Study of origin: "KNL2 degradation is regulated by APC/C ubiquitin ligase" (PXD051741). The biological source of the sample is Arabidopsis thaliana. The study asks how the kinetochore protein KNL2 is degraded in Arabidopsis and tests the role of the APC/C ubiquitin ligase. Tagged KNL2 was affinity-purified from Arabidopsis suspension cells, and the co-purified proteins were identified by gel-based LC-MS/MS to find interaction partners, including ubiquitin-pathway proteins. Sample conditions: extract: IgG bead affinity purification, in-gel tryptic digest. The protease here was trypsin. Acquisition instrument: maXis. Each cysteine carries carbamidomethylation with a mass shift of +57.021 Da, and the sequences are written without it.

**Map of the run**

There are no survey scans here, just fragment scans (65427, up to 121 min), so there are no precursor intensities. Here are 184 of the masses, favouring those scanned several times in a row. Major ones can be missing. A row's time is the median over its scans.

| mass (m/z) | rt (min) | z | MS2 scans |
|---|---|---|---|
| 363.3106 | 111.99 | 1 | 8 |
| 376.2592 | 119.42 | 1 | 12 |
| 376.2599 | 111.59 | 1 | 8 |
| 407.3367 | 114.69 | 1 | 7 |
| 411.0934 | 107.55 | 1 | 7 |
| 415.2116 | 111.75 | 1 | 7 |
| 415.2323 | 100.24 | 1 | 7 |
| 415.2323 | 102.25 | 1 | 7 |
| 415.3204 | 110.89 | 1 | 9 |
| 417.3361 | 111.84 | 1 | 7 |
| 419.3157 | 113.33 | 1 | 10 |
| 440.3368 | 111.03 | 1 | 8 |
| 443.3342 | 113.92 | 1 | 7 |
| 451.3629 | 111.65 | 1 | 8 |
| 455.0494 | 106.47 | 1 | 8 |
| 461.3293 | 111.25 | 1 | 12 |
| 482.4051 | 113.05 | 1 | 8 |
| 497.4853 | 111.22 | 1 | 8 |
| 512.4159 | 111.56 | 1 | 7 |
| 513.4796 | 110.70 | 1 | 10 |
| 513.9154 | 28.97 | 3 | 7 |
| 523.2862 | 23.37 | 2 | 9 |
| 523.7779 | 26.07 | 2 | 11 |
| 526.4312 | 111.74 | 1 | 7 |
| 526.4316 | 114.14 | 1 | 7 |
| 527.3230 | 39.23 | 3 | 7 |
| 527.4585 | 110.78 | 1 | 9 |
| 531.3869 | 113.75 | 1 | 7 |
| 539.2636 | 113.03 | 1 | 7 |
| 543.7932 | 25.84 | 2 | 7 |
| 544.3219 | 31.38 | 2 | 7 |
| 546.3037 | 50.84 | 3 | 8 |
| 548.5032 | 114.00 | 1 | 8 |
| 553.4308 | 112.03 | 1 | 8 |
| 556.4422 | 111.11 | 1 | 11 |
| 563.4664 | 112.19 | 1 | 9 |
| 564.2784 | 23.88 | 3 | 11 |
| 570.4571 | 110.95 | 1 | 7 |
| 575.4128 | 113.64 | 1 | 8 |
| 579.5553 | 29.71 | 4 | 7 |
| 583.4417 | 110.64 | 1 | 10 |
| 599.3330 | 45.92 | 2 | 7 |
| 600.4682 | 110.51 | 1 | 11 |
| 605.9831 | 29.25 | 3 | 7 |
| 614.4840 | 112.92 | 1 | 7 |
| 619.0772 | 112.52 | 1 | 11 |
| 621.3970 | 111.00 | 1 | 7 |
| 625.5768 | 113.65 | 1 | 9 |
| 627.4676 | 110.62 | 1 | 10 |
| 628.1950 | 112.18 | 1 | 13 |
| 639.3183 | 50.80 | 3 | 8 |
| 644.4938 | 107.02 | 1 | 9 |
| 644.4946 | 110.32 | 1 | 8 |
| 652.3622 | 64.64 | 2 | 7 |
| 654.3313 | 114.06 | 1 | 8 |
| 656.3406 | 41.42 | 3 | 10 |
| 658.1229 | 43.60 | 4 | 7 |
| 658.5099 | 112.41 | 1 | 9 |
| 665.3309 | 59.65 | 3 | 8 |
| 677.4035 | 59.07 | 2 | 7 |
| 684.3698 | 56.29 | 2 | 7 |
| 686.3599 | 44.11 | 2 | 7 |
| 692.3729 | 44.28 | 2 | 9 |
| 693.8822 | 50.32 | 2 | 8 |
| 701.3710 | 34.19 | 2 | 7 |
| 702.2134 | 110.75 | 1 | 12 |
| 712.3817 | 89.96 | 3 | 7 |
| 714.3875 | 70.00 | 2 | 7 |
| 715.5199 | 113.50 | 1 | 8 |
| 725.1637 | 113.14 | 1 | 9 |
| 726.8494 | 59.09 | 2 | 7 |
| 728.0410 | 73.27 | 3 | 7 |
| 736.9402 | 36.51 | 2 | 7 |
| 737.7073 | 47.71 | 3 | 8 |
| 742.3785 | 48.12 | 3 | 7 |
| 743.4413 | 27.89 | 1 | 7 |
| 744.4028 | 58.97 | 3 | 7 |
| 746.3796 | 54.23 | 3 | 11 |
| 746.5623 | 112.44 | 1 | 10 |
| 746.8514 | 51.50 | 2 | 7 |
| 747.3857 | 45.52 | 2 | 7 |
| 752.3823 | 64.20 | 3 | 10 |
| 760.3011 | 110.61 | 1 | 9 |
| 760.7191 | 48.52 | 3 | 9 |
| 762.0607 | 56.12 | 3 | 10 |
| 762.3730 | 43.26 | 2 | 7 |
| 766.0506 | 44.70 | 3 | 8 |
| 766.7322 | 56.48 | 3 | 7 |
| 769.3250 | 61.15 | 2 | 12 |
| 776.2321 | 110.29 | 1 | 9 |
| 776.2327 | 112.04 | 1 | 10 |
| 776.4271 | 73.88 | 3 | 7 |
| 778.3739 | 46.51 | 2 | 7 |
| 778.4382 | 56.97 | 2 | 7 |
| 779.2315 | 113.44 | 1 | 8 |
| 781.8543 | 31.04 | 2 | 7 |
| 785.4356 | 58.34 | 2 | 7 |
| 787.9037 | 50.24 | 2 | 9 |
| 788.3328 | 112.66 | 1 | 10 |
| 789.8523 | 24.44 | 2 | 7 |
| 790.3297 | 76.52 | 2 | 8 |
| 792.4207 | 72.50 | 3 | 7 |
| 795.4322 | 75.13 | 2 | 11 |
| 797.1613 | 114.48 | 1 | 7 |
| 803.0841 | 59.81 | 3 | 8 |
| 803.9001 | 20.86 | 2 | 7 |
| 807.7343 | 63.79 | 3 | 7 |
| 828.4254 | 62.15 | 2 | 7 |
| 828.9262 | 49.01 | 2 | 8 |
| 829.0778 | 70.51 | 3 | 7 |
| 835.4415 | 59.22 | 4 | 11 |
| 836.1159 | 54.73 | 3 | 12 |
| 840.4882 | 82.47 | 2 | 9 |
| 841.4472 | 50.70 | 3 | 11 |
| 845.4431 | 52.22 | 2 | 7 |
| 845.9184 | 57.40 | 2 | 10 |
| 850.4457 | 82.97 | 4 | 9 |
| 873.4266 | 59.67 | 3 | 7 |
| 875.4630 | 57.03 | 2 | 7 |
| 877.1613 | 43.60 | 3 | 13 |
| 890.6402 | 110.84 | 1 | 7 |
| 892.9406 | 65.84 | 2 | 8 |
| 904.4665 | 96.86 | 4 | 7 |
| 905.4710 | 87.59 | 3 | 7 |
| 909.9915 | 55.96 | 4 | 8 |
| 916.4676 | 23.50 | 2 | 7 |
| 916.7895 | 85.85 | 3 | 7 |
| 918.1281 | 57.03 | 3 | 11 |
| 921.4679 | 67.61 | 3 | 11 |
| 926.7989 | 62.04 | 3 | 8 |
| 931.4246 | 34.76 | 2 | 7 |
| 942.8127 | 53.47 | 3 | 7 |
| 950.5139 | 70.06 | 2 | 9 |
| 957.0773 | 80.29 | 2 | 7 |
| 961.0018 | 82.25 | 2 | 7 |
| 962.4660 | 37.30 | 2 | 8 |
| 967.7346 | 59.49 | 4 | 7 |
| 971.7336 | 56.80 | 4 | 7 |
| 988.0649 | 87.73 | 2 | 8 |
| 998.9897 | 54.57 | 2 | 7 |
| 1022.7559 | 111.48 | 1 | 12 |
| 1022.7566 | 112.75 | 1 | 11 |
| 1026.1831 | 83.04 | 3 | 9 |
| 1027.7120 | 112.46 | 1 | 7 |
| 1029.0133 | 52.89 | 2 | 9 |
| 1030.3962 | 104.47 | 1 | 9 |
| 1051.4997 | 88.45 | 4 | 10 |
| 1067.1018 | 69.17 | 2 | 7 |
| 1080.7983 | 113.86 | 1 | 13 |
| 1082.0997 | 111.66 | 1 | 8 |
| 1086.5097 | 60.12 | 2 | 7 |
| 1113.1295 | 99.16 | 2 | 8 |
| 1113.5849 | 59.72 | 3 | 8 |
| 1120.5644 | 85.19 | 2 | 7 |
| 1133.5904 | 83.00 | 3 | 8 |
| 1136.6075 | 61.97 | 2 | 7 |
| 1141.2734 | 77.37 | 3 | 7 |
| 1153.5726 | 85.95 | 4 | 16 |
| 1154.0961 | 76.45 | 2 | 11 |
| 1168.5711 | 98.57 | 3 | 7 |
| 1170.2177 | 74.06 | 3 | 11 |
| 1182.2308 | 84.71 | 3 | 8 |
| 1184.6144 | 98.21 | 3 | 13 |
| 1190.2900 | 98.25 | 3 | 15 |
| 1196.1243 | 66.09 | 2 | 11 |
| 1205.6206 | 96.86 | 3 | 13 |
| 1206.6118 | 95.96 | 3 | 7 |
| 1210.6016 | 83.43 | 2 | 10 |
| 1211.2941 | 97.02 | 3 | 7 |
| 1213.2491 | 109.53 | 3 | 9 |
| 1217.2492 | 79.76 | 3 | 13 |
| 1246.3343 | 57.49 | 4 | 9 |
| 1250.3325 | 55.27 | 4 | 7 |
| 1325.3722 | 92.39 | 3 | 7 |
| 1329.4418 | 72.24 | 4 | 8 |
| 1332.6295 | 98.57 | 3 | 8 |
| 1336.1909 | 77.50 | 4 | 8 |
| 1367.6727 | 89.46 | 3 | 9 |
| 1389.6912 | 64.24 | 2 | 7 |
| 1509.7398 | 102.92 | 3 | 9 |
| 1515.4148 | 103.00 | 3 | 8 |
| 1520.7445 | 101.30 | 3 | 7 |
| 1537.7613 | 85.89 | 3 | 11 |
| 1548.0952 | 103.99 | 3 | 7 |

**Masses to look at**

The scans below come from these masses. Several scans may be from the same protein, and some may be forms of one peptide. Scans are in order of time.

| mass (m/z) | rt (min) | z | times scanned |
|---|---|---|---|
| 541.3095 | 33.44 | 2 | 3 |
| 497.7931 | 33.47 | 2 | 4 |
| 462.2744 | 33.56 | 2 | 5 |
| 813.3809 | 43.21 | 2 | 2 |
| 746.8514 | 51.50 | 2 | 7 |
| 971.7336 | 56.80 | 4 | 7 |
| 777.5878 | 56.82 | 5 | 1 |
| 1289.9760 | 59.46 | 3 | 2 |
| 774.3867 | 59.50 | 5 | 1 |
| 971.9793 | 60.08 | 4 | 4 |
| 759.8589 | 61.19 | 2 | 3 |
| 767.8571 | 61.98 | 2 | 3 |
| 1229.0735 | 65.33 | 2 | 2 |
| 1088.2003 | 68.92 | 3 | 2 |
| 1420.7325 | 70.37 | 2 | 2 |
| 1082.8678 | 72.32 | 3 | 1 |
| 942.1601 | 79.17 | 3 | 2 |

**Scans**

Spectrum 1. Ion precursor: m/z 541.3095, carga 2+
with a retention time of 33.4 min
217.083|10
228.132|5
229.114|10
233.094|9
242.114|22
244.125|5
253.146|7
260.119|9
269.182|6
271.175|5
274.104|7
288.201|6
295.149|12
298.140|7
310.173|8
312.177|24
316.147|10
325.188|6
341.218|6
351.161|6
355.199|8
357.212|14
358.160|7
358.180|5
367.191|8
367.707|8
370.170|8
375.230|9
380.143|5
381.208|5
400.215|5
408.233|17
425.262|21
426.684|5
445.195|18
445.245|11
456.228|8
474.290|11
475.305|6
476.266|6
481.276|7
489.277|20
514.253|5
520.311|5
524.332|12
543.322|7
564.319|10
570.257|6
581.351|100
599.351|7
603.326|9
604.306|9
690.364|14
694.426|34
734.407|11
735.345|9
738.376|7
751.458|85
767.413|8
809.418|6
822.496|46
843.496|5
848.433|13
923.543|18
Interpreted peaks:
312.177  y2 +HR
425.262  y3 +I
524.332  y4 +V
581.351  y5 +G
751.458  y7 +GL
822.496  y8 +A
923.543  y9 +T
295.149  y2-NH3
408.233  y3-NH3
564.319  y5-NH3
489.277  y10-NH3(2+)
242.114  b3-H2O
370.170  b5-H2O
445.245  b10-H2O(2+)
228.132  GLG internal
Ranked matches:
  SATAGLGVIHR | confident
From: 26S proteasome non-ATPase regulatory subunit 1 homolog A (RPN2A, O48844) (or a close relative)

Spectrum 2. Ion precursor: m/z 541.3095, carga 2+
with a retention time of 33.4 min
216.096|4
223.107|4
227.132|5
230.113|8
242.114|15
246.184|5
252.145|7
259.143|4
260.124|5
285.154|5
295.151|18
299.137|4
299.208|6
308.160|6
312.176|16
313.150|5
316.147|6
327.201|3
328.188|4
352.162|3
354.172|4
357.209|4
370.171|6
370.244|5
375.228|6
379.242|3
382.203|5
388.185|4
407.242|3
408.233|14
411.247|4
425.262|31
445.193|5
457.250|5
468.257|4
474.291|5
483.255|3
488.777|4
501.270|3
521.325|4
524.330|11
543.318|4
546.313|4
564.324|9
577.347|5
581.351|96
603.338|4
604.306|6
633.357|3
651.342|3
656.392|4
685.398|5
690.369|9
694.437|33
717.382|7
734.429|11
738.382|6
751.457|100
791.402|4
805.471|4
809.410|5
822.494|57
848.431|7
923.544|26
Same precursor as scan 1 and at about the same time. The peaks in common include that scan's y2, y3, y4, y5, y7, y8 and y9.
Interpreted peaks:
312.176  y2 +HR
425.262  y3 +I
524.330  y4 +V
581.351  y5 +G
694.437  y6 +L
751.457  y7 +G
822.494  y8 +A
923.544  y9 +T
260.124  b3 +SAT
388.185  b5 +AG
501.270  b6 +L
295.151  y2-NH3
408.233  y3-NH3
564.324  y5-NH3
734.429  y7-NH3
805.471  y8-NH3
242.114  b3-H2O
313.150  b4-H2O
370.171  b5-H2O
483.255  b6-H2O
230.113  TAG internal
327.201  GLGV internal
407.242  GVIH internal
Ranked matches:
  SATAGLGVIHR | confident
From: 26S proteasome non-ATPase regulatory subunit 1 homolog A (RPN2A, O48844) (or a close relative)

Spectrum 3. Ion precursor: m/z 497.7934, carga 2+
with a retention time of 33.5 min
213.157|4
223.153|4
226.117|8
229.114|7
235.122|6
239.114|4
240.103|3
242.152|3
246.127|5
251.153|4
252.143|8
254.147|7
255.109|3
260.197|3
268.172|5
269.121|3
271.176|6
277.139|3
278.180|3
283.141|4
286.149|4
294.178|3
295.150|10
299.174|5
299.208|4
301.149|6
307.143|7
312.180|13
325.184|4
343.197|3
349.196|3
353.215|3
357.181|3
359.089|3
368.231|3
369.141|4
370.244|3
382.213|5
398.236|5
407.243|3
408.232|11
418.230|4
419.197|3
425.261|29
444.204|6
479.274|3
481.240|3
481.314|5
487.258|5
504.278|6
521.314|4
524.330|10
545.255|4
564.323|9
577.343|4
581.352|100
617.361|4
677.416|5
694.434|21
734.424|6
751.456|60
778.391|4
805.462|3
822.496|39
Compared with scan 1, the neutral mass is about 87.03 Da lighter. Recurring here: that scan's y2, y3, y4, y5, y7 and y8.
Interpreted peaks:
312.180  y2 +HR
425.261  y3 +I
524.330  y4 +V
581.352  y5 +G
694.434  y6 +L
751.456  y7 +G
822.496  y8 +A
301.149  b4
295.150  y2-NH3
408.232  y3-NH3
564.323  y5-NH3
677.416  y6-NH3
734.424  y7-NH3
805.462  y8-NH3
226.117  b3-H2O
283.141  b4-H2O
213.157  VI internal
242.152  AGL internal
299.174  AGLG internal
343.197  TAGL internal
407.243  GVIH internal
Ranked matches:
  ATAGLGVIHR | confident
From: 26S proteasome non-ATPase regulatory subunit 1 homolog A (RPN2A, O48844) (or a close relative)

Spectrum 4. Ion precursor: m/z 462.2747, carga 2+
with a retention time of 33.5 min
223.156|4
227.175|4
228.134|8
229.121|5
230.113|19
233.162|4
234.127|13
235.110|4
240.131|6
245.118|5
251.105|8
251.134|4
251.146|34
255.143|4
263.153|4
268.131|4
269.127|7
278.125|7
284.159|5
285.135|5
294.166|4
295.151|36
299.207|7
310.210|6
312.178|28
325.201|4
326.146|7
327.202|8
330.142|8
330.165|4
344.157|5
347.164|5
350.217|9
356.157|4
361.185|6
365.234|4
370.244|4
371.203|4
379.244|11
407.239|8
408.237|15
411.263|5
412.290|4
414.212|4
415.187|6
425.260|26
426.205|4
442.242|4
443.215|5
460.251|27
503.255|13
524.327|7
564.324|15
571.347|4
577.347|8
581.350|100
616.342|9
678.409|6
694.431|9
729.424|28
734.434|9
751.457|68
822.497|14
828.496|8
Relative to scan 3, the neutral mass is about 71.04 Da lighter. The peaks in common include scan 3's y2, y3, y4, y5, y6, y7 and y8. Shifted by that mass: scan 3's b4 to 230.113 (b3 here).
Interpreted peaks:
312.178  y2 +HR
425.260  y3 +I
524.327  y4 +V
581.350  y5 +G
694.431  y6 +L
751.457  y7 +G
822.497  y8 +A
230.113  b3 +TAG
294.166  y2-H2O
295.151  y2-NH3
408.237  y3-NH3
564.324  y5-NH3
734.434  y7-NH3
228.134  GLG internal
327.202  GLGV internal
350.217  VIH internal
407.239  GVIH internal
Ranked matches:
  TAGLGVIHR | confident
From: 26S proteasome non-ATPase regulatory subunit 1 homolog A (RPN2A, O48844) (or a close relative)

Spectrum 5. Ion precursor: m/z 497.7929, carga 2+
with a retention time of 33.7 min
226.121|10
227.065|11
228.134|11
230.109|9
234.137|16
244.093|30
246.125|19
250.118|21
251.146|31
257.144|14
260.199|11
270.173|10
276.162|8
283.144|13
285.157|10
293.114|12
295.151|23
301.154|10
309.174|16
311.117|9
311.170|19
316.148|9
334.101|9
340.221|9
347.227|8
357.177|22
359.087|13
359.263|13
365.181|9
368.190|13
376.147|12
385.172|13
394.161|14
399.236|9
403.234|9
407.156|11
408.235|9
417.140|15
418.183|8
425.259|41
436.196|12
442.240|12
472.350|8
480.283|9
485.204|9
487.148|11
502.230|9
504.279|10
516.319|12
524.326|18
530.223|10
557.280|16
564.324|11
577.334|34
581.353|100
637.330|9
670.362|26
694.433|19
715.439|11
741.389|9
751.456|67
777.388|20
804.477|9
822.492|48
The same precursor as scan 3 and at about the same time. Recurring here: that scan's b4, y3, y4, y5, y6, y7 and y8.
Interpreted peaks:
425.259  y3 +IHR
524.326  y4 +V
581.353  y5 +G
694.433  y6 +L
751.456  y7 +G
822.492  y8 +A
301.154  b4
295.151  y2-NH3
408.235  y3-NH3
564.324  y5-NH3
403.234  y8-NH3(2+)
226.121  b3-H2O
283.144  b4-H2O
228.134  GLG internal
Ranked matches:
  ATAGLGVIHR | confident
From: 26S proteasome non-ATPase regulatory subunit 1 homolog A (RPN2A, O48844) (or a close relative)

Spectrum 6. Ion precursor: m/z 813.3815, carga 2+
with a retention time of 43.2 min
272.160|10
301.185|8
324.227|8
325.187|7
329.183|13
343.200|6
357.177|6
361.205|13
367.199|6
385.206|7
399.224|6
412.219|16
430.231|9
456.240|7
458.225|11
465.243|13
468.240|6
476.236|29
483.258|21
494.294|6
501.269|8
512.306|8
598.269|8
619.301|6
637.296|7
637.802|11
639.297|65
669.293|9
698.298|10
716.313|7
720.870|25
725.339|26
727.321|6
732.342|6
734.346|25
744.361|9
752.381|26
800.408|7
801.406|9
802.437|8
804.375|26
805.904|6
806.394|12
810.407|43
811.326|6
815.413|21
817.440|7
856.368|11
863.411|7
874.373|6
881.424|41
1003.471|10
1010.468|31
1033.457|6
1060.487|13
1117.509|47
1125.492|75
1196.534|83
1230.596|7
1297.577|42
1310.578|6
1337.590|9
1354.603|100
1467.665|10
Interpreted peaks:
361.205  y3 +DVK
476.236  y4 +D
639.297  y5 +Y
752.381  y6 +I
881.424  y7 +E
1010.468  y8 +E
1125.492  y9 +D
1196.534  y10 +A
1297.577  y11 +T
1354.603  y12 +G
1467.665  y13 +L
734.346  y13(2+)
272.160  b3 +SAL
329.183  b4 +G
430.231  b5 +T
501.269  b6 +A
874.373  b9 +DEE
343.200  y3-H2O
458.225  y4-H2O
863.411  y7-H2O
1337.590  y12-NH3
669.293  y12-NH3(2+)
725.339  y13-H2O(2+)
412.219  b5-H2O
483.258  b6-H2O
727.321  b8-H2O
856.368  b9-H2O
301.185  a4
804.375  precursor-H2O(2+)
Ranked matches:
  SALGTADEEIYDDVK | confident
From: 26S proteasome non-ATPase regulatory subunit 1 homolog A (RPN2A, O48844)

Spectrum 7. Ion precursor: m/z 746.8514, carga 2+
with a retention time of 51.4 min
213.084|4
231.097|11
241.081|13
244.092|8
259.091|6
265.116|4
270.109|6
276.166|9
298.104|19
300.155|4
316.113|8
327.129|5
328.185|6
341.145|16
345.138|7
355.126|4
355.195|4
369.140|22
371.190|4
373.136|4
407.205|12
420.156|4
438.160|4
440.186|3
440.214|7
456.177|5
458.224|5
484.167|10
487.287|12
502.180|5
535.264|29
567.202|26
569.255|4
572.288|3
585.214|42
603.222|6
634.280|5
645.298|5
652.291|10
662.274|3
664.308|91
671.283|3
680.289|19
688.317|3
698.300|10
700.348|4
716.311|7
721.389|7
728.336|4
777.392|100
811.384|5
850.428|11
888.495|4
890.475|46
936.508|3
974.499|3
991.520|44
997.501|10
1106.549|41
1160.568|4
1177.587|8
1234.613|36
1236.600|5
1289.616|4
Interpreted peaks:
276.166  y2 +TR
407.205  y3 +M
535.264  y4 +Q
664.308  y5 +E
777.392  y6 +I
890.475  y7 +L
991.520  y8 +T
1106.549  y9 +D
1177.587  y10 +A
1234.613  y11 +G
259.091  b2 +EE
316.113  b3 +G
502.180  b5 +AD
603.222  b6 +T
716.311  b7 +L
974.499  y8-NH3
1160.568  y10-NH3
241.081  b2-H2O
298.104  b3-H2O
369.140  b4-H2O
484.167  b5-H2O
585.214  b6-H2O
698.300  b7-H2O
811.384  b8-H2O
231.097  a2
688.317  a7
244.092  GAD internal
345.138  GADT internal
371.190  IEQ internal
373.136  EGAD internal
Ranked matches:
  EEGADTLIEQMTR | confident
From: 26S proteasome non-ATPase regulatory subunit 1 homolog A (RPN2A, O48844) (or a close relative)

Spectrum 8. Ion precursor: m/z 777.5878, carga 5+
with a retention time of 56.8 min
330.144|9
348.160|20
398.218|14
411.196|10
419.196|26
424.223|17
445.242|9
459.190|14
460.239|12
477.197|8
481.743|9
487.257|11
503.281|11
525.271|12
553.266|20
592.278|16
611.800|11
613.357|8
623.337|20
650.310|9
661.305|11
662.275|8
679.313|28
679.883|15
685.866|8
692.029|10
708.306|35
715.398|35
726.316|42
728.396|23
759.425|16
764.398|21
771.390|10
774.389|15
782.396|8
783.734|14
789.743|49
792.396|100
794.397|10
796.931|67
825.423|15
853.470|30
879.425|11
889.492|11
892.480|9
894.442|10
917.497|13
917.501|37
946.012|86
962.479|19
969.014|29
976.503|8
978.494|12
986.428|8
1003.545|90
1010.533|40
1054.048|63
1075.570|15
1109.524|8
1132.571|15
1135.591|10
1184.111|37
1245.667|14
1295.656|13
Interpreted peaks:
503.281  y5
825.423  y8 +ANH
962.479  y9 +H
481.743  y9(2+)
1075.570  y10 +I
1245.667  y12 +GL
623.337  y12(2+)
679.883  y13(2+) +L
715.398  y14(2+) +A
796.931  y15(2+) +Y
853.470  y16(2+) +L
917.501  y18(2+) +GA
946.012  y19(2+) +G
1010.533  y20(2+) +E
1054.048  y21(2+) +S
1135.591  y22(2+) +Y
1184.111  y23(2+) +P
789.743  y23(3+)
348.160  b3 +SLM(+15.99)
419.196  b4 +A
679.313  b6 +PY
792.396  b7 +L
330.144  b3-H2O
661.305  b6-H2O
728.396  b7-CH4SO
774.389  b7-H2O
764.398  a7
411.196  PQGGA internal
445.242  APYL internal
477.197  PYSE internal
Ranked matches:
  SLM(+15.99)APYLPQGGAGGGGSPYSEGGALYALGLIHANHGEGIK | fairly confident
From: 26S proteasome non-ATPase regulatory subunit 1 homolog A (RPN2A, O48844) (or a close relative)

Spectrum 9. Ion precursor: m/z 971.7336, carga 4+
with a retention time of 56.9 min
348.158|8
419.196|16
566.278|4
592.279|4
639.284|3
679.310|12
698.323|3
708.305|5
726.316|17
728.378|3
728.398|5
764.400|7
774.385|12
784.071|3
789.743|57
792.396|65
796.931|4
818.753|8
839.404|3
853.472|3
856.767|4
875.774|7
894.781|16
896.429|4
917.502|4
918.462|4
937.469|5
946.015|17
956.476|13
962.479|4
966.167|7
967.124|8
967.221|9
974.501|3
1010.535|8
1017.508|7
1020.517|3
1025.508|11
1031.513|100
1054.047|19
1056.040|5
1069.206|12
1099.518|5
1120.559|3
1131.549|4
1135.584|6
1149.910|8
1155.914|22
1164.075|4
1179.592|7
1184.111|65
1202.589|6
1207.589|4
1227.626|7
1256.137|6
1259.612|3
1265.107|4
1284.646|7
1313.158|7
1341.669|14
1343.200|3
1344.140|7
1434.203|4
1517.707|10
Same neutral mass as scan 8, in a different charge state and at about the same time. Recurring here: that scan's y16(2+), y18(2+), y19(2+), y20(2+), y21(2+), y22(2+), y23(2+) and y23(3+).
Interpreted peaks:
962.479  y9
796.931  y15(2+)
853.472  y16(2+) +L
917.502  y18(2+) +GA
946.015  y19(2+) +G
1010.535  y20(2+) +E
1054.047  y21(2+) +S
1135.584  y22(2+) +Y
1184.111  y23(2+) +P
789.743  y23(3+)
1227.626  y24(2+) +S
818.753  y24(3+)
1256.137  y25(2+) +G
1284.646  y26(2+) +G
856.767  y26(3+)
1313.158  y27(2+) +G
875.774  y27(3+)
1341.669  y28(2+) +G
894.781  y28(3+)
918.462  y29(3+) +A
937.469  y30(3+) +G
1434.203  y31(2+) +G
956.476  y31(3+)
1031.513  y33(3+) +PQ
1069.206  y34(3+) +L
1155.914  y36(3+) +PY
1179.592  y37(3+) +A
348.158  b3 +SLM(+15.99)
419.196  b4 +A
679.310  b6 +PY
792.396  b7 +L
1017.508  b9 +PQ
1131.549  b11 +GG
1202.589  b12 +A
1259.612  b13 +G
1517.707  b17
728.398  b7-CH4SO
774.385  b7-H2O
764.400  a7
Ranked matches:
  SLM(+15.99)APYLPQGGAGGGGSPYSEGGALYALGLIHANHGEGIK | confident
From: 26S proteasome non-ATPase regulatory subunit 1 homolog A (RPN2A, O48844) (or a close relative)

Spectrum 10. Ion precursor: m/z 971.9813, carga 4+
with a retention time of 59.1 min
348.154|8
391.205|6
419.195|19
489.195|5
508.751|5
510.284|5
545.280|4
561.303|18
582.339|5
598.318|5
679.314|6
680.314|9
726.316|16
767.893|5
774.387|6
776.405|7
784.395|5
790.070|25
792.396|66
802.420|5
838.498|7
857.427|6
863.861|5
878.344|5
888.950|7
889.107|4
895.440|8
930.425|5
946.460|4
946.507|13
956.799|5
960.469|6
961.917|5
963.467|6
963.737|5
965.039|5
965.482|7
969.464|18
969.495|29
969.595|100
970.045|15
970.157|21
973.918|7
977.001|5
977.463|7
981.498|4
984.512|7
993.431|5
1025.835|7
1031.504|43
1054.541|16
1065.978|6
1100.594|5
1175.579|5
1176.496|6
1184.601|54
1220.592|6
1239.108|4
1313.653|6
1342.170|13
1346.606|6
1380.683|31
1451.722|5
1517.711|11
Against scan 9, this peptide measures about 0.99 Da heavier. The peaks in common include that scan's b3, b4, b6, b7 and b17. Shifted by that mass, divided by the ion's charge: that scan's y9 to 963.467, y19(2+) to 946.507, y21(2+) to 1054.541, y23(2+) to 1184.601, y23(3+) to 790.070.
Interpreted peaks:
963.467  y9
946.507  y19(2+)
1054.541  y21(2+) +SE
1184.601  y23(2+) +PY
790.070  y23(3+)
1313.653  y27(2+)
1342.170  y28(2+) +G
956.799  y31(3+) +GGA
348.154  b3 +SLM(+15.99)
419.195  b4 +A
679.314  b6 +PY
792.396  b7 +L
1517.711  b17
1175.579  y23-H2O(2+)
774.387  b7-H2O
Ranked matches:
  SLM(+15.99)APYLPQGGAGGGGSPYSEGGALYALGLIHAN(+0.98)HGEGIK | leaning
From: 26S proteasome non-ATPase regulatory subunit 1 homolog A (RPN2A, O48844) (or a close relative), if the peptide is right

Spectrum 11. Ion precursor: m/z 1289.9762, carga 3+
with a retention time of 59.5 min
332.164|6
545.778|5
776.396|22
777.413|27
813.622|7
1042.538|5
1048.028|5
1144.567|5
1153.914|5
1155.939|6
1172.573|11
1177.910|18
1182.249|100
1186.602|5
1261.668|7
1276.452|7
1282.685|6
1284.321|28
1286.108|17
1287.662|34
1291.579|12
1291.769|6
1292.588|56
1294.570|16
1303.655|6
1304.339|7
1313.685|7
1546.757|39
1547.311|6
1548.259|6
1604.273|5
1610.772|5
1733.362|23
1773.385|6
Relative to scan 9, the neutral mass is about 16.00 Da lighter. Moved by the same mass: that scan's b3 to 332.164, b7 to 776.396, b12 to 1186.602.
Interpreted peaks:
1546.757  y33(2+)
1733.362  y36(2+) +PYL
332.164  b3 +SLM
776.396  b7
1186.602  b12
1284.321  precursor-NH3(3+)
Ranked matches:
  SLMAPYLPQGGAGGGGSPYSEGGALYALGLIHANHGEGIK | tentative
From: 26S proteasome non-ATPase regulatory subunit 1 homolog A (RPN2A, O48844) (or a close relative), if the peptide is right

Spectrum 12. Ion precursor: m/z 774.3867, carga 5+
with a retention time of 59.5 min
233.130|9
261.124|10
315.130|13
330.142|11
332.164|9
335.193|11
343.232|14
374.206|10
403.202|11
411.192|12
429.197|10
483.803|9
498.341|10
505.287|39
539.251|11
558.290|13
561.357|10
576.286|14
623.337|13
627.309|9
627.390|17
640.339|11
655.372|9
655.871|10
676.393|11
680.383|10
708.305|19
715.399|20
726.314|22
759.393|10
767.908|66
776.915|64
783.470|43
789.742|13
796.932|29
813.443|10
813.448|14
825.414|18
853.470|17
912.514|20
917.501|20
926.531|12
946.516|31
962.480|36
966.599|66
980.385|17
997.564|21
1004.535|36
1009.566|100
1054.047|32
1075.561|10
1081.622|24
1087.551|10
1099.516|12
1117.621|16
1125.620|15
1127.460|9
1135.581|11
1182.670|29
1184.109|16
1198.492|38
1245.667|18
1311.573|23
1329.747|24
Compared with scan 8, the neutral mass is about 16.01 Da lighter. Shared peaks include that scan's y14(2+), y15(2+), y16(2+), y18(2+), y21(2+), y22(2+), y23(2+) and y23(3+).
Interpreted peaks:
640.339  y6
825.414  y8 +AN
962.480  y9 +H
1075.561  y10 +I
1245.667  y12 +GL
623.337  y12(2+)
715.399  y14(2+) +AL
796.932  y15(2+) +Y
853.470  y16(2+) +L
917.501  y18(2+) +GA
1054.047  y21(2+) +SEG
1135.581  y22(2+) +Y
1184.109  y23(2+) +P
789.742  y23(3+)
332.164  b3 +SLM
403.202  b4 +A
315.130  EGGA internal
374.206  PYL internal
Ranked matches:
  SLMAPYLPQGGAGGGGSPYSEGGALYALGLIHANHGEGIK | fairly confident
From: 26S proteasome non-ATPase regulatory subunit 1 homolog A (RPN2A, O48844) (or a close relative)

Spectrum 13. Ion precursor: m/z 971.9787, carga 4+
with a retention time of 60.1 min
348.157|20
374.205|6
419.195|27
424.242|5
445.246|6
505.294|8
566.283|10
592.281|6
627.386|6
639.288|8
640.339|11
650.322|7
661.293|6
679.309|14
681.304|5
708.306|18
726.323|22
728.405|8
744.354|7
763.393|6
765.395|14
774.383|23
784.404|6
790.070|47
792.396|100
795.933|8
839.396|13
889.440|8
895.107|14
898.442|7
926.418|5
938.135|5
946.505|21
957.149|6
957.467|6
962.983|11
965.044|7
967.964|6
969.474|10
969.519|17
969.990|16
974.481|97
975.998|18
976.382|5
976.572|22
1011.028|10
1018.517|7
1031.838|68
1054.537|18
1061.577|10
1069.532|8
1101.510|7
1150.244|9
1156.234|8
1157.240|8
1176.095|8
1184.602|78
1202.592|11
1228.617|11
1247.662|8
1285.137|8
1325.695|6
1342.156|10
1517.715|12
Against scan 9, the neutral mass is about 0.98 Da heavier. Shared peaks include that scan's b3, b4, b6, b7, b12 and b17. Moved by the same mass, divided by the ion's charge: scan 9's y19(2+) to 946.505, y20(2+) to 1011.028, y21(2+) to 1054.537, y23(2+) to 1184.602, y23(3+) to 790.070.
Interpreted peaks:
640.339  y6
946.505  y19(2+)
1011.028  y20(2+) +E
1054.537  y21(2+) +S
1184.602  y23(2+) +PY
790.070  y23(3+)
1285.137  y26(2+) +GGS
1342.156  y28(2+) +GG
895.107  y28(3+)
1031.838  y33(3+)
1069.532  y34(3+) +L
1156.234  y36(3+) +PY
348.157  b3 +SLM(+15.99)
419.195  b4 +A
679.309  b6 +PY
792.396  b7 +L
889.440  b8 +P
1202.592  b12
1517.715  b17
1176.095  y23-NH3(2+)
661.293  b6-H2O
774.383  b7-H2O
374.205  PYL internal
445.246  APYL internal
Ranked matches:
  SLM(+15.99)APYLPQGGAGGGGSPYSEGGALYALGLIHAN(+0.98)HGEGIK | leaning
From: 26S proteasome non-ATPase regulatory subunit 1 homolog A (RPN2A, O48844) (or a close relative), if the peptide is right

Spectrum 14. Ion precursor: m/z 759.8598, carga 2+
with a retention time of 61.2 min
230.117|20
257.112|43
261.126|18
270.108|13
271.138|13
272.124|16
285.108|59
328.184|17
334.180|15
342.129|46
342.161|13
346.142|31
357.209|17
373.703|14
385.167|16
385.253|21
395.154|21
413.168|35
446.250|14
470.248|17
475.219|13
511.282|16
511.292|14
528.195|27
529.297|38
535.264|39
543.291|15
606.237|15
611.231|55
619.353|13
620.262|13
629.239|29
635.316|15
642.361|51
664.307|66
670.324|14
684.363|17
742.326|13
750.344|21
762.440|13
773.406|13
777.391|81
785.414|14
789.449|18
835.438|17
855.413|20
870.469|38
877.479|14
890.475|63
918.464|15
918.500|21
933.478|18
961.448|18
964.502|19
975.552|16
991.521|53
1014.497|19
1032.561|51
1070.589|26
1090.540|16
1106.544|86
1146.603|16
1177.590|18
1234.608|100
Relative to scan 7, this peptide measures about 26.02 Da heavier. Shared peaks include scan 7's y4, y5, y6, y7, y8, y9, y10 and y11. Shifted by that mass: scan 7's b2 to 285.108, b3 to 342.129, b5 to 528.195, b6 to 629.239, b7 to 742.326.
Interpreted peaks:
535.264  y4
664.307  y5 +E
777.391  y6 +I
890.475  y7 +L
991.521  y8 +T
1106.544  y9 +D
1177.590  y10 +A
1234.608  y11 +G
285.108  b2 +(+26.02)-EE
342.129  b3 +G
413.168  b4 +A
528.195  b5 +D
629.239  b6 +T
742.326  b7 +L
855.413  b8 +I
395.154  b4-H2O
611.231  b6-H2O
257.112  a2
Ranked matches:
  (+26.02)-EEGADTLIEQMTR | fairly confident
From: 26S proteasome non-ATPase regulatory subunit 1 homolog A (RPN2A, O48844) (or a close relative)

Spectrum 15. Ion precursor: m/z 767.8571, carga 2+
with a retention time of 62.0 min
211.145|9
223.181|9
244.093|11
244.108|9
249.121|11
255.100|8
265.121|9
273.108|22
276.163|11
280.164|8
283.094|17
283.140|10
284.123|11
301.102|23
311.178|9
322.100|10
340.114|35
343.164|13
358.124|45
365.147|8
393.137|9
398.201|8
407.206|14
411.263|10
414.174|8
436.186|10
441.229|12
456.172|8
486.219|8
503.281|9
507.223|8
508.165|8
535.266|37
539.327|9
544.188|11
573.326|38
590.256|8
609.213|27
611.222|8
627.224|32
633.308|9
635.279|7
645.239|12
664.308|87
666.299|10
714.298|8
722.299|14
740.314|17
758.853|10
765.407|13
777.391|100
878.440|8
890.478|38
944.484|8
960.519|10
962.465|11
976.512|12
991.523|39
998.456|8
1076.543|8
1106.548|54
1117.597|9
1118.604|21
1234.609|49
Relative to scan 7, this peptide measures about 42.01 Da heavier. The peaks in common include scan 7's y3, y4, y5, y6, y7, y8, y9 and y11. Moved by the same mass: that scan's b2 to 301.102, b3 to 358.124, b5 to 544.188, b6 to 645.239.
Interpreted peaks:
276.163  y2 +TR
407.206  y3 +M
535.266  y4 +Q
664.308  y5 +E
777.391  y6 +I
890.478  y7 +L
991.523  y8 +T
1106.548  y9 +D
1234.609  y11 +GA
301.102  b2 +(+42.01)-EE
358.124  b3 +G
544.188  b5 +AD
645.239  b6 +T
283.094  b2-H2O
340.114  b3-H2O
627.224  b6-H2O
740.314  b7-H2O
273.108  a2
758.853  precursor-H2O(2+)
244.093  GAD internal
Ranked matches:
  (+42.01)-EEGADTLIEQMTR | fairly confident
From: 26S proteasome non-ATPase regulatory subunit 1 homolog A (RPN2A, O48844) (or a close relative)

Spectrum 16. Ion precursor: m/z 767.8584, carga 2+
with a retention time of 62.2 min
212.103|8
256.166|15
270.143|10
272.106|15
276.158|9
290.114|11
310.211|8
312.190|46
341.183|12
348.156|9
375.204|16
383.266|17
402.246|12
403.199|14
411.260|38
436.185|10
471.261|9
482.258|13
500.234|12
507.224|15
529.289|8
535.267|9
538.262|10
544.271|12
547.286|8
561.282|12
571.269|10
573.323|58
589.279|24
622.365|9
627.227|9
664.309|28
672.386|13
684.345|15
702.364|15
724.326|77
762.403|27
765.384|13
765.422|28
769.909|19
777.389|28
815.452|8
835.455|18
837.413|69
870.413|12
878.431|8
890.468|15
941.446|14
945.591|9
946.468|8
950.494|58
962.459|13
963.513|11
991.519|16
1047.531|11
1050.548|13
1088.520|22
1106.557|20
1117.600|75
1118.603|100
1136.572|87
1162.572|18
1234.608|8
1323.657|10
Interpreted peaks:
535.267  y4
664.309  y5 +E
777.389  y6 +I
890.468  y7 +L
991.519  y8 +T
1106.557  y9 +D
1234.608  y11 +GA
1088.520  y9-H2O
627.227  b6-H2O
Ranked matches:
  (+42.01)-EEGADTLIEQMTR | doubtful
From: 26S proteasome non-ATPase regulatory subunit 1 homolog A (RPN2A, O48844) (or a close relative), if the peptide is right

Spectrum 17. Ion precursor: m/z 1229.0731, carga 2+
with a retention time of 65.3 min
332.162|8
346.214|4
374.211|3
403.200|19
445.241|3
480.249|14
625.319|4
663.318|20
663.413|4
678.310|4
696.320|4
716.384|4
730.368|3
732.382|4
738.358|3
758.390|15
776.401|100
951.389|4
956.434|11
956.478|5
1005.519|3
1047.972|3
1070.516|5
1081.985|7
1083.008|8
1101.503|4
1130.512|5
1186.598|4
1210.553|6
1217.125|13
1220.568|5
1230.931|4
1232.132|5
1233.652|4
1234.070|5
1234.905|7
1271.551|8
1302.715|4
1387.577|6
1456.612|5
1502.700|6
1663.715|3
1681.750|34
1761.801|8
Interpreted peaks:
480.249  y5
696.320  y7 +SE
956.434  y9 +PY
1271.551  y14
1456.612  y17 +GGA
1681.750  y19 +PQ
332.162  b3 +SLM
403.200  b4 +A
663.318  b6 +PY
776.401  b7 +L
1186.598  b12
1761.801  b19
678.310  y7-H2O
1663.715  y19-H2O
758.390  b7-H2O
1220.568  precursor-NH3(2+)
445.241  APYL internal
Ranked matches:
  SLMAPYLPQGGAGGGGSPYSEGGALY | fairly confident
From: 26S proteasome non-ATPase regulatory subunit 1 homolog A (RPN2A, O48844) (or a close relative)

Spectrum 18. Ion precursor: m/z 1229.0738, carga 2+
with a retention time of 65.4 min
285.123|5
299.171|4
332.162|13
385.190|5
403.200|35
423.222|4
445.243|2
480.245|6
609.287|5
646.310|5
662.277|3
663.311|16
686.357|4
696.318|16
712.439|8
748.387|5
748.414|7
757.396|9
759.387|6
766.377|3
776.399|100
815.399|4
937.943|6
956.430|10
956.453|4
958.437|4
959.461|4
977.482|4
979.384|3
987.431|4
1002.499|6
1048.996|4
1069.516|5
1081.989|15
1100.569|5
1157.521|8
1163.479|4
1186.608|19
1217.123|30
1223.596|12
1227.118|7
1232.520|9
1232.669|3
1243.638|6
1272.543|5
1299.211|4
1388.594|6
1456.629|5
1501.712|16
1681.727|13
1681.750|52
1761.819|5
The same precursor as scan 17 and at about the same time. Shared peaks include scan 17's b7, b12, b19, y5, y7, y9, y17 and y19.
Interpreted peaks:
423.222  y4
480.245  y5 +G
609.287  y6 +E
696.318  y7 +S
956.430  y9 +PY
1157.521  y12 +GGS
1456.629  y17
1681.750  y19 +PQ
332.162  b3 +SLM
403.200  b4 +A
663.311  b6 +PY
776.399  b7 +L
1186.608  b12
1501.712  b17
1761.819  b19 +PY
385.190  b4-H2O
299.171  GGAL internal
445.243  APYL internal
Ranked matches:
  SLMAPYLPQGGAGGGGSPYSEGGALY | confident
From: 26S proteasome non-ATPase regulatory subunit 1 homolog A (RPN2A, O48844) (or a close relative)

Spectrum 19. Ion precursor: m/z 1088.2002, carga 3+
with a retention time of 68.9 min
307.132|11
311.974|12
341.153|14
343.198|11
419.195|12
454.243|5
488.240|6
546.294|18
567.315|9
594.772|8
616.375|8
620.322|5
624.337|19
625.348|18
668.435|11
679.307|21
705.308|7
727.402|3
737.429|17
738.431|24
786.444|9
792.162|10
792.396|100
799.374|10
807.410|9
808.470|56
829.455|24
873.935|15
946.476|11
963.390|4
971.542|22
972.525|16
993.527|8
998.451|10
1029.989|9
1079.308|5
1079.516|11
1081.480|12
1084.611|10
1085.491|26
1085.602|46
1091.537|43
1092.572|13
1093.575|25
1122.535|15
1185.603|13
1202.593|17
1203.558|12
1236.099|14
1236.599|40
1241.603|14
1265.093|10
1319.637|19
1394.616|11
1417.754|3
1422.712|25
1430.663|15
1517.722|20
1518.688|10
Compared with scan 8, the neutral mass is about 621.32 Da lighter. Recurring here: scan 8's b4, b6 and b7. Moved by the same mass: scan 8's y9 to 341.153 (y3 here), y10 to 454.243 (y4 here), y12 to 624.337 (y6 here).
Interpreted peaks:
341.153  y3 +HAN
454.243  y4 +I
567.315  y5 +L
624.337  y6 +G
737.429  y7 +L
808.470  y8 +A
971.542  y9 +Y
1084.611  y10 +L
1236.099  y27(2+)
1422.712  y30(2+) +PYL
419.195  b4
679.307  b6 +PY
792.396  b7 +L
1202.593  b12
1430.663  b16
1517.722  b17 +S
1241.603  b13-H2O
Ranked matches:
  SLM(+15.99)APYLPQGGAGGGGSPYSEGGALYALGLIHAN | fairly confident
From: 26S proteasome non-ATPase regulatory subunit 1 homolog A (RPN2A, O48844) (or a close relative)

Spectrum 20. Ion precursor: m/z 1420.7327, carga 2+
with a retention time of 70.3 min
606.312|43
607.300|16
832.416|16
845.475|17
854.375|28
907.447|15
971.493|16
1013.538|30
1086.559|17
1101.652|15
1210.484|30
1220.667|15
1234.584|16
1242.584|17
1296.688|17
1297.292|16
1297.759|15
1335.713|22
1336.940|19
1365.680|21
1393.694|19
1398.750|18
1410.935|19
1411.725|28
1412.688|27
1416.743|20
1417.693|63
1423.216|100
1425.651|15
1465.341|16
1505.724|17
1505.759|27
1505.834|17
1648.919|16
Interpreted peaks:
606.312  y6
1101.652  y11
1335.713  y13 +SM(+15.99)
1505.834  y15 +GI
1505.759  b16
1411.725  precursor-H2O(2+)
Ranked matches:
  SVLYTDSAVAGEAAGISM(+15.99)GLLLVGTATEK | tentative
From: 26S proteasome non-ATPase regulatory subunit 1 homolog A (RPN2A, O48844), if the peptide is right

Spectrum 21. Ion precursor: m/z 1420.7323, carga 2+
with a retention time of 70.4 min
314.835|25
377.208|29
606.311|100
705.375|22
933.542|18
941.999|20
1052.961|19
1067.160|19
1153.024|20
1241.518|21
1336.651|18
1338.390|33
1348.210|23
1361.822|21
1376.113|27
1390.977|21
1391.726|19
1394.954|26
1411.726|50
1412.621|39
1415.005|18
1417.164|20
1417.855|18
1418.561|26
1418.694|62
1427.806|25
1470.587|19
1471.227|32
Interpreted peaks:
377.208  y3 +TEK
606.311  y6 +GTA
705.375  y7 +V
1411.726  precursor-H2O(2+)
Ranked matches:
  SVLYTDSAVAGEAAGISM(+15.99)GLLLVGTATEK | tentative
From: 26S proteasome non-ATPase regulatory subunit 1 homolog A (RPN2A, O48844), if the peptide is right

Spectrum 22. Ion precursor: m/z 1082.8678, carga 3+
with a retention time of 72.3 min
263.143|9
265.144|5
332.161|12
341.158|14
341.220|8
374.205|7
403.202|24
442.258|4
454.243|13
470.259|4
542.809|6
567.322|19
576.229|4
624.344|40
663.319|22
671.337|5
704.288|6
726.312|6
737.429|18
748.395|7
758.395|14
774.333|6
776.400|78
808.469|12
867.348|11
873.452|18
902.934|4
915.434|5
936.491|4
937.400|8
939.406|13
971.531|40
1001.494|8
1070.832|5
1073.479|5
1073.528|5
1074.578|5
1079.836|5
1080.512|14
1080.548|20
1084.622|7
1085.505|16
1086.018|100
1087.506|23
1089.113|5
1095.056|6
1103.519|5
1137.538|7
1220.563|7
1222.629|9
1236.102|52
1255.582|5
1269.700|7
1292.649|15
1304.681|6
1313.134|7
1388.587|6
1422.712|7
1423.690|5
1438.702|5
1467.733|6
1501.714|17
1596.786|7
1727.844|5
Compared with scan 19, this peptide measures about 16.00 Da lighter. Recurring here: scan 19's y5, y6, y7, y8, y9, y10, y27(2+) and y30(2+). Moved by the same mass: scan 19's b4 to 403.202, b6 to 663.319, b7 to 776.400, b17 to 1501.714.
Interpreted peaks:
341.158  y3 +HAN
454.243  y4 +I
567.322  y5 +L
624.344  y6 +G
737.429  y7 +L
808.469  y8 +A
971.531  y9 +Y
1084.622  y10 +L
542.809  y10(2+)
1269.700  y13 +GGA
1095.056  y24(2+)
1236.102  y27(2+) +PQG
1292.649  y28(2+) +L
1422.712  y30(2+) +PY
332.161  b3 +SLM
403.202  b4 +A
663.319  b6 +PY
776.400  b7 +L
873.452  b8 +P
1001.494  b9 +Q
1501.714  b17
1467.733  y15-H2O
1727.844  y17-H2O
1086.018  y24-H2O(2+)
758.395  b7-H2O
374.205  PYL internal
Ranked matches:
  SLMAPYLPQGGAGGGGSPYSEGGALYALGLIHAN | confident
From: 26S proteasome non-ATPase regulatory subunit 1 homolog A (RPN2A, O48844) (or a close relative)

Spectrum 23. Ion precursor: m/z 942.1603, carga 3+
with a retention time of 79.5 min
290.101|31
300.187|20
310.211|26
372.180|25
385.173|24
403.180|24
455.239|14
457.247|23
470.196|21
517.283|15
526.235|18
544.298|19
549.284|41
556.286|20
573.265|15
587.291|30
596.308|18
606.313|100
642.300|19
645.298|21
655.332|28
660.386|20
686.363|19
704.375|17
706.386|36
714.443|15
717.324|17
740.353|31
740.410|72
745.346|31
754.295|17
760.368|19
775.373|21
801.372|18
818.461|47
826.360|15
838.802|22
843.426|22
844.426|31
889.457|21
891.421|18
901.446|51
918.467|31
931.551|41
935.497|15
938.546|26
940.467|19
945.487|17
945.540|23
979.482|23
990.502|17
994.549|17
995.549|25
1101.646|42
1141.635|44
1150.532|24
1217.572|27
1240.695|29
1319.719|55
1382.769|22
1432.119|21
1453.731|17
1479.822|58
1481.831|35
Interpreted peaks:
549.284  y5
606.313  y6 +G
818.461  y8 +LV
931.551  y9 +L
1101.646  y11 +GL
1319.719  y13 +SM
994.549  y21(2+)
300.187  b3 +SVL
918.467  b9-H2O
403.180  TATE internal
Ranked matches:
  SVLYTDSAVAGEAAGISMGLLLVGTATEK | fairly confident
From: 26S proteasome non-ATPase regulatory subunit 1 homolog A (RPN2A, O48844)

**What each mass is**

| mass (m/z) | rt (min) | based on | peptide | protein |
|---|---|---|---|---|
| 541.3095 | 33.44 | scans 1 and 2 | SATAGLGVIHR | RPN2A (or a close relative) |
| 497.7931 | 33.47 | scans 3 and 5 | ATAGLGVIHR | RPN2A (or a close relative) |
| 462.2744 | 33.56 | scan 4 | TAGLGVIHR | RPN2A (or a close relative) |
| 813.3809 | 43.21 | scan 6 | SALGTADEEIYDDVK | RPN2A |
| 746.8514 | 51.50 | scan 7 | EEGADTLIEQMTR | RPN2A (or a close relative) |
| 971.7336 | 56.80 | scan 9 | SLM(+15.99)APYLPQGGAGGGGSPYSEGGALYALGLIHANHGEGIK | RPN2A (or a close relative) |
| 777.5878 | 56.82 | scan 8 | SLM(+15.99)APYLPQGGAGGGGSPYSEGGALYALGLIHANHGEGIK | RPN2A (or a close relative) |
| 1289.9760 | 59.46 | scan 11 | SLMAPYLPQGGAGGGGSPYSEGGALYALGLIHANHGEGIK (uncertain) | RPN2A (or a close relative), if the peptide is right |
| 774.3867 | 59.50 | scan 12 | SLMAPYLPQGGAGGGGSPYSEGGALYALGLIHANHGEGIK | RPN2A (or a close relative) |
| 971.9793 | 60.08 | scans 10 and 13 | SLM(+15.99)APYLPQGGAGGGGSPYSEGGALYALGLIHAN(+0.98)HGEGIK (uncertain) | RPN2A (or a close relative), if the peptide is right |
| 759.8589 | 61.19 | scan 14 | (+26.02)-EEGADTLIEQMTR | RPN2A (or a close relative) |
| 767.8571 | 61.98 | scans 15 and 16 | (+42.01)-EEGADTLIEQMTR | RPN2A (or a close relative) |
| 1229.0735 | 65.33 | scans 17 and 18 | SLMAPYLPQGGAGGGGSPYSEGGALY | RPN2A (or a close relative) |
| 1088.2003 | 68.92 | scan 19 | SLM(+15.99)APYLPQGGAGGGGSPYSEGGALYALGLIHAN | RPN2A (or a close relative) |
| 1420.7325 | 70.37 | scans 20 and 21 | SVLYTDSAVAGEAAGISM(+15.99)GLLLVGTATEK (uncertain) | RPN2A, if the peptide is right |
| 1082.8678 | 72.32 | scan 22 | SLMAPYLPQGGAGGGGSPYSEGGALYALGLIHAN | RPN2A (or a close relative) |
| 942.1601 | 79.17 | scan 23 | SVLYTDSAVAGEAAGISMGLLLVGTATEK | RPN2A |

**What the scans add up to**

- Scans 1, 2, 3, 4, 5, 6, 7, 8, 9, 12, 14, 15, 17, 18, 19, 22 and 23: 9 peptides of 26S proteasome non-ATPase regulatory subunit 1 homolog A (RPN2A, O48844). These scans cover residues 412-422, 430-469, 495-538 and 570-582 of its 1004 residues. 7 of the peptides could also come from a close relative. Scans 10, 11, 13, 16, 20 and 21 may belong here too.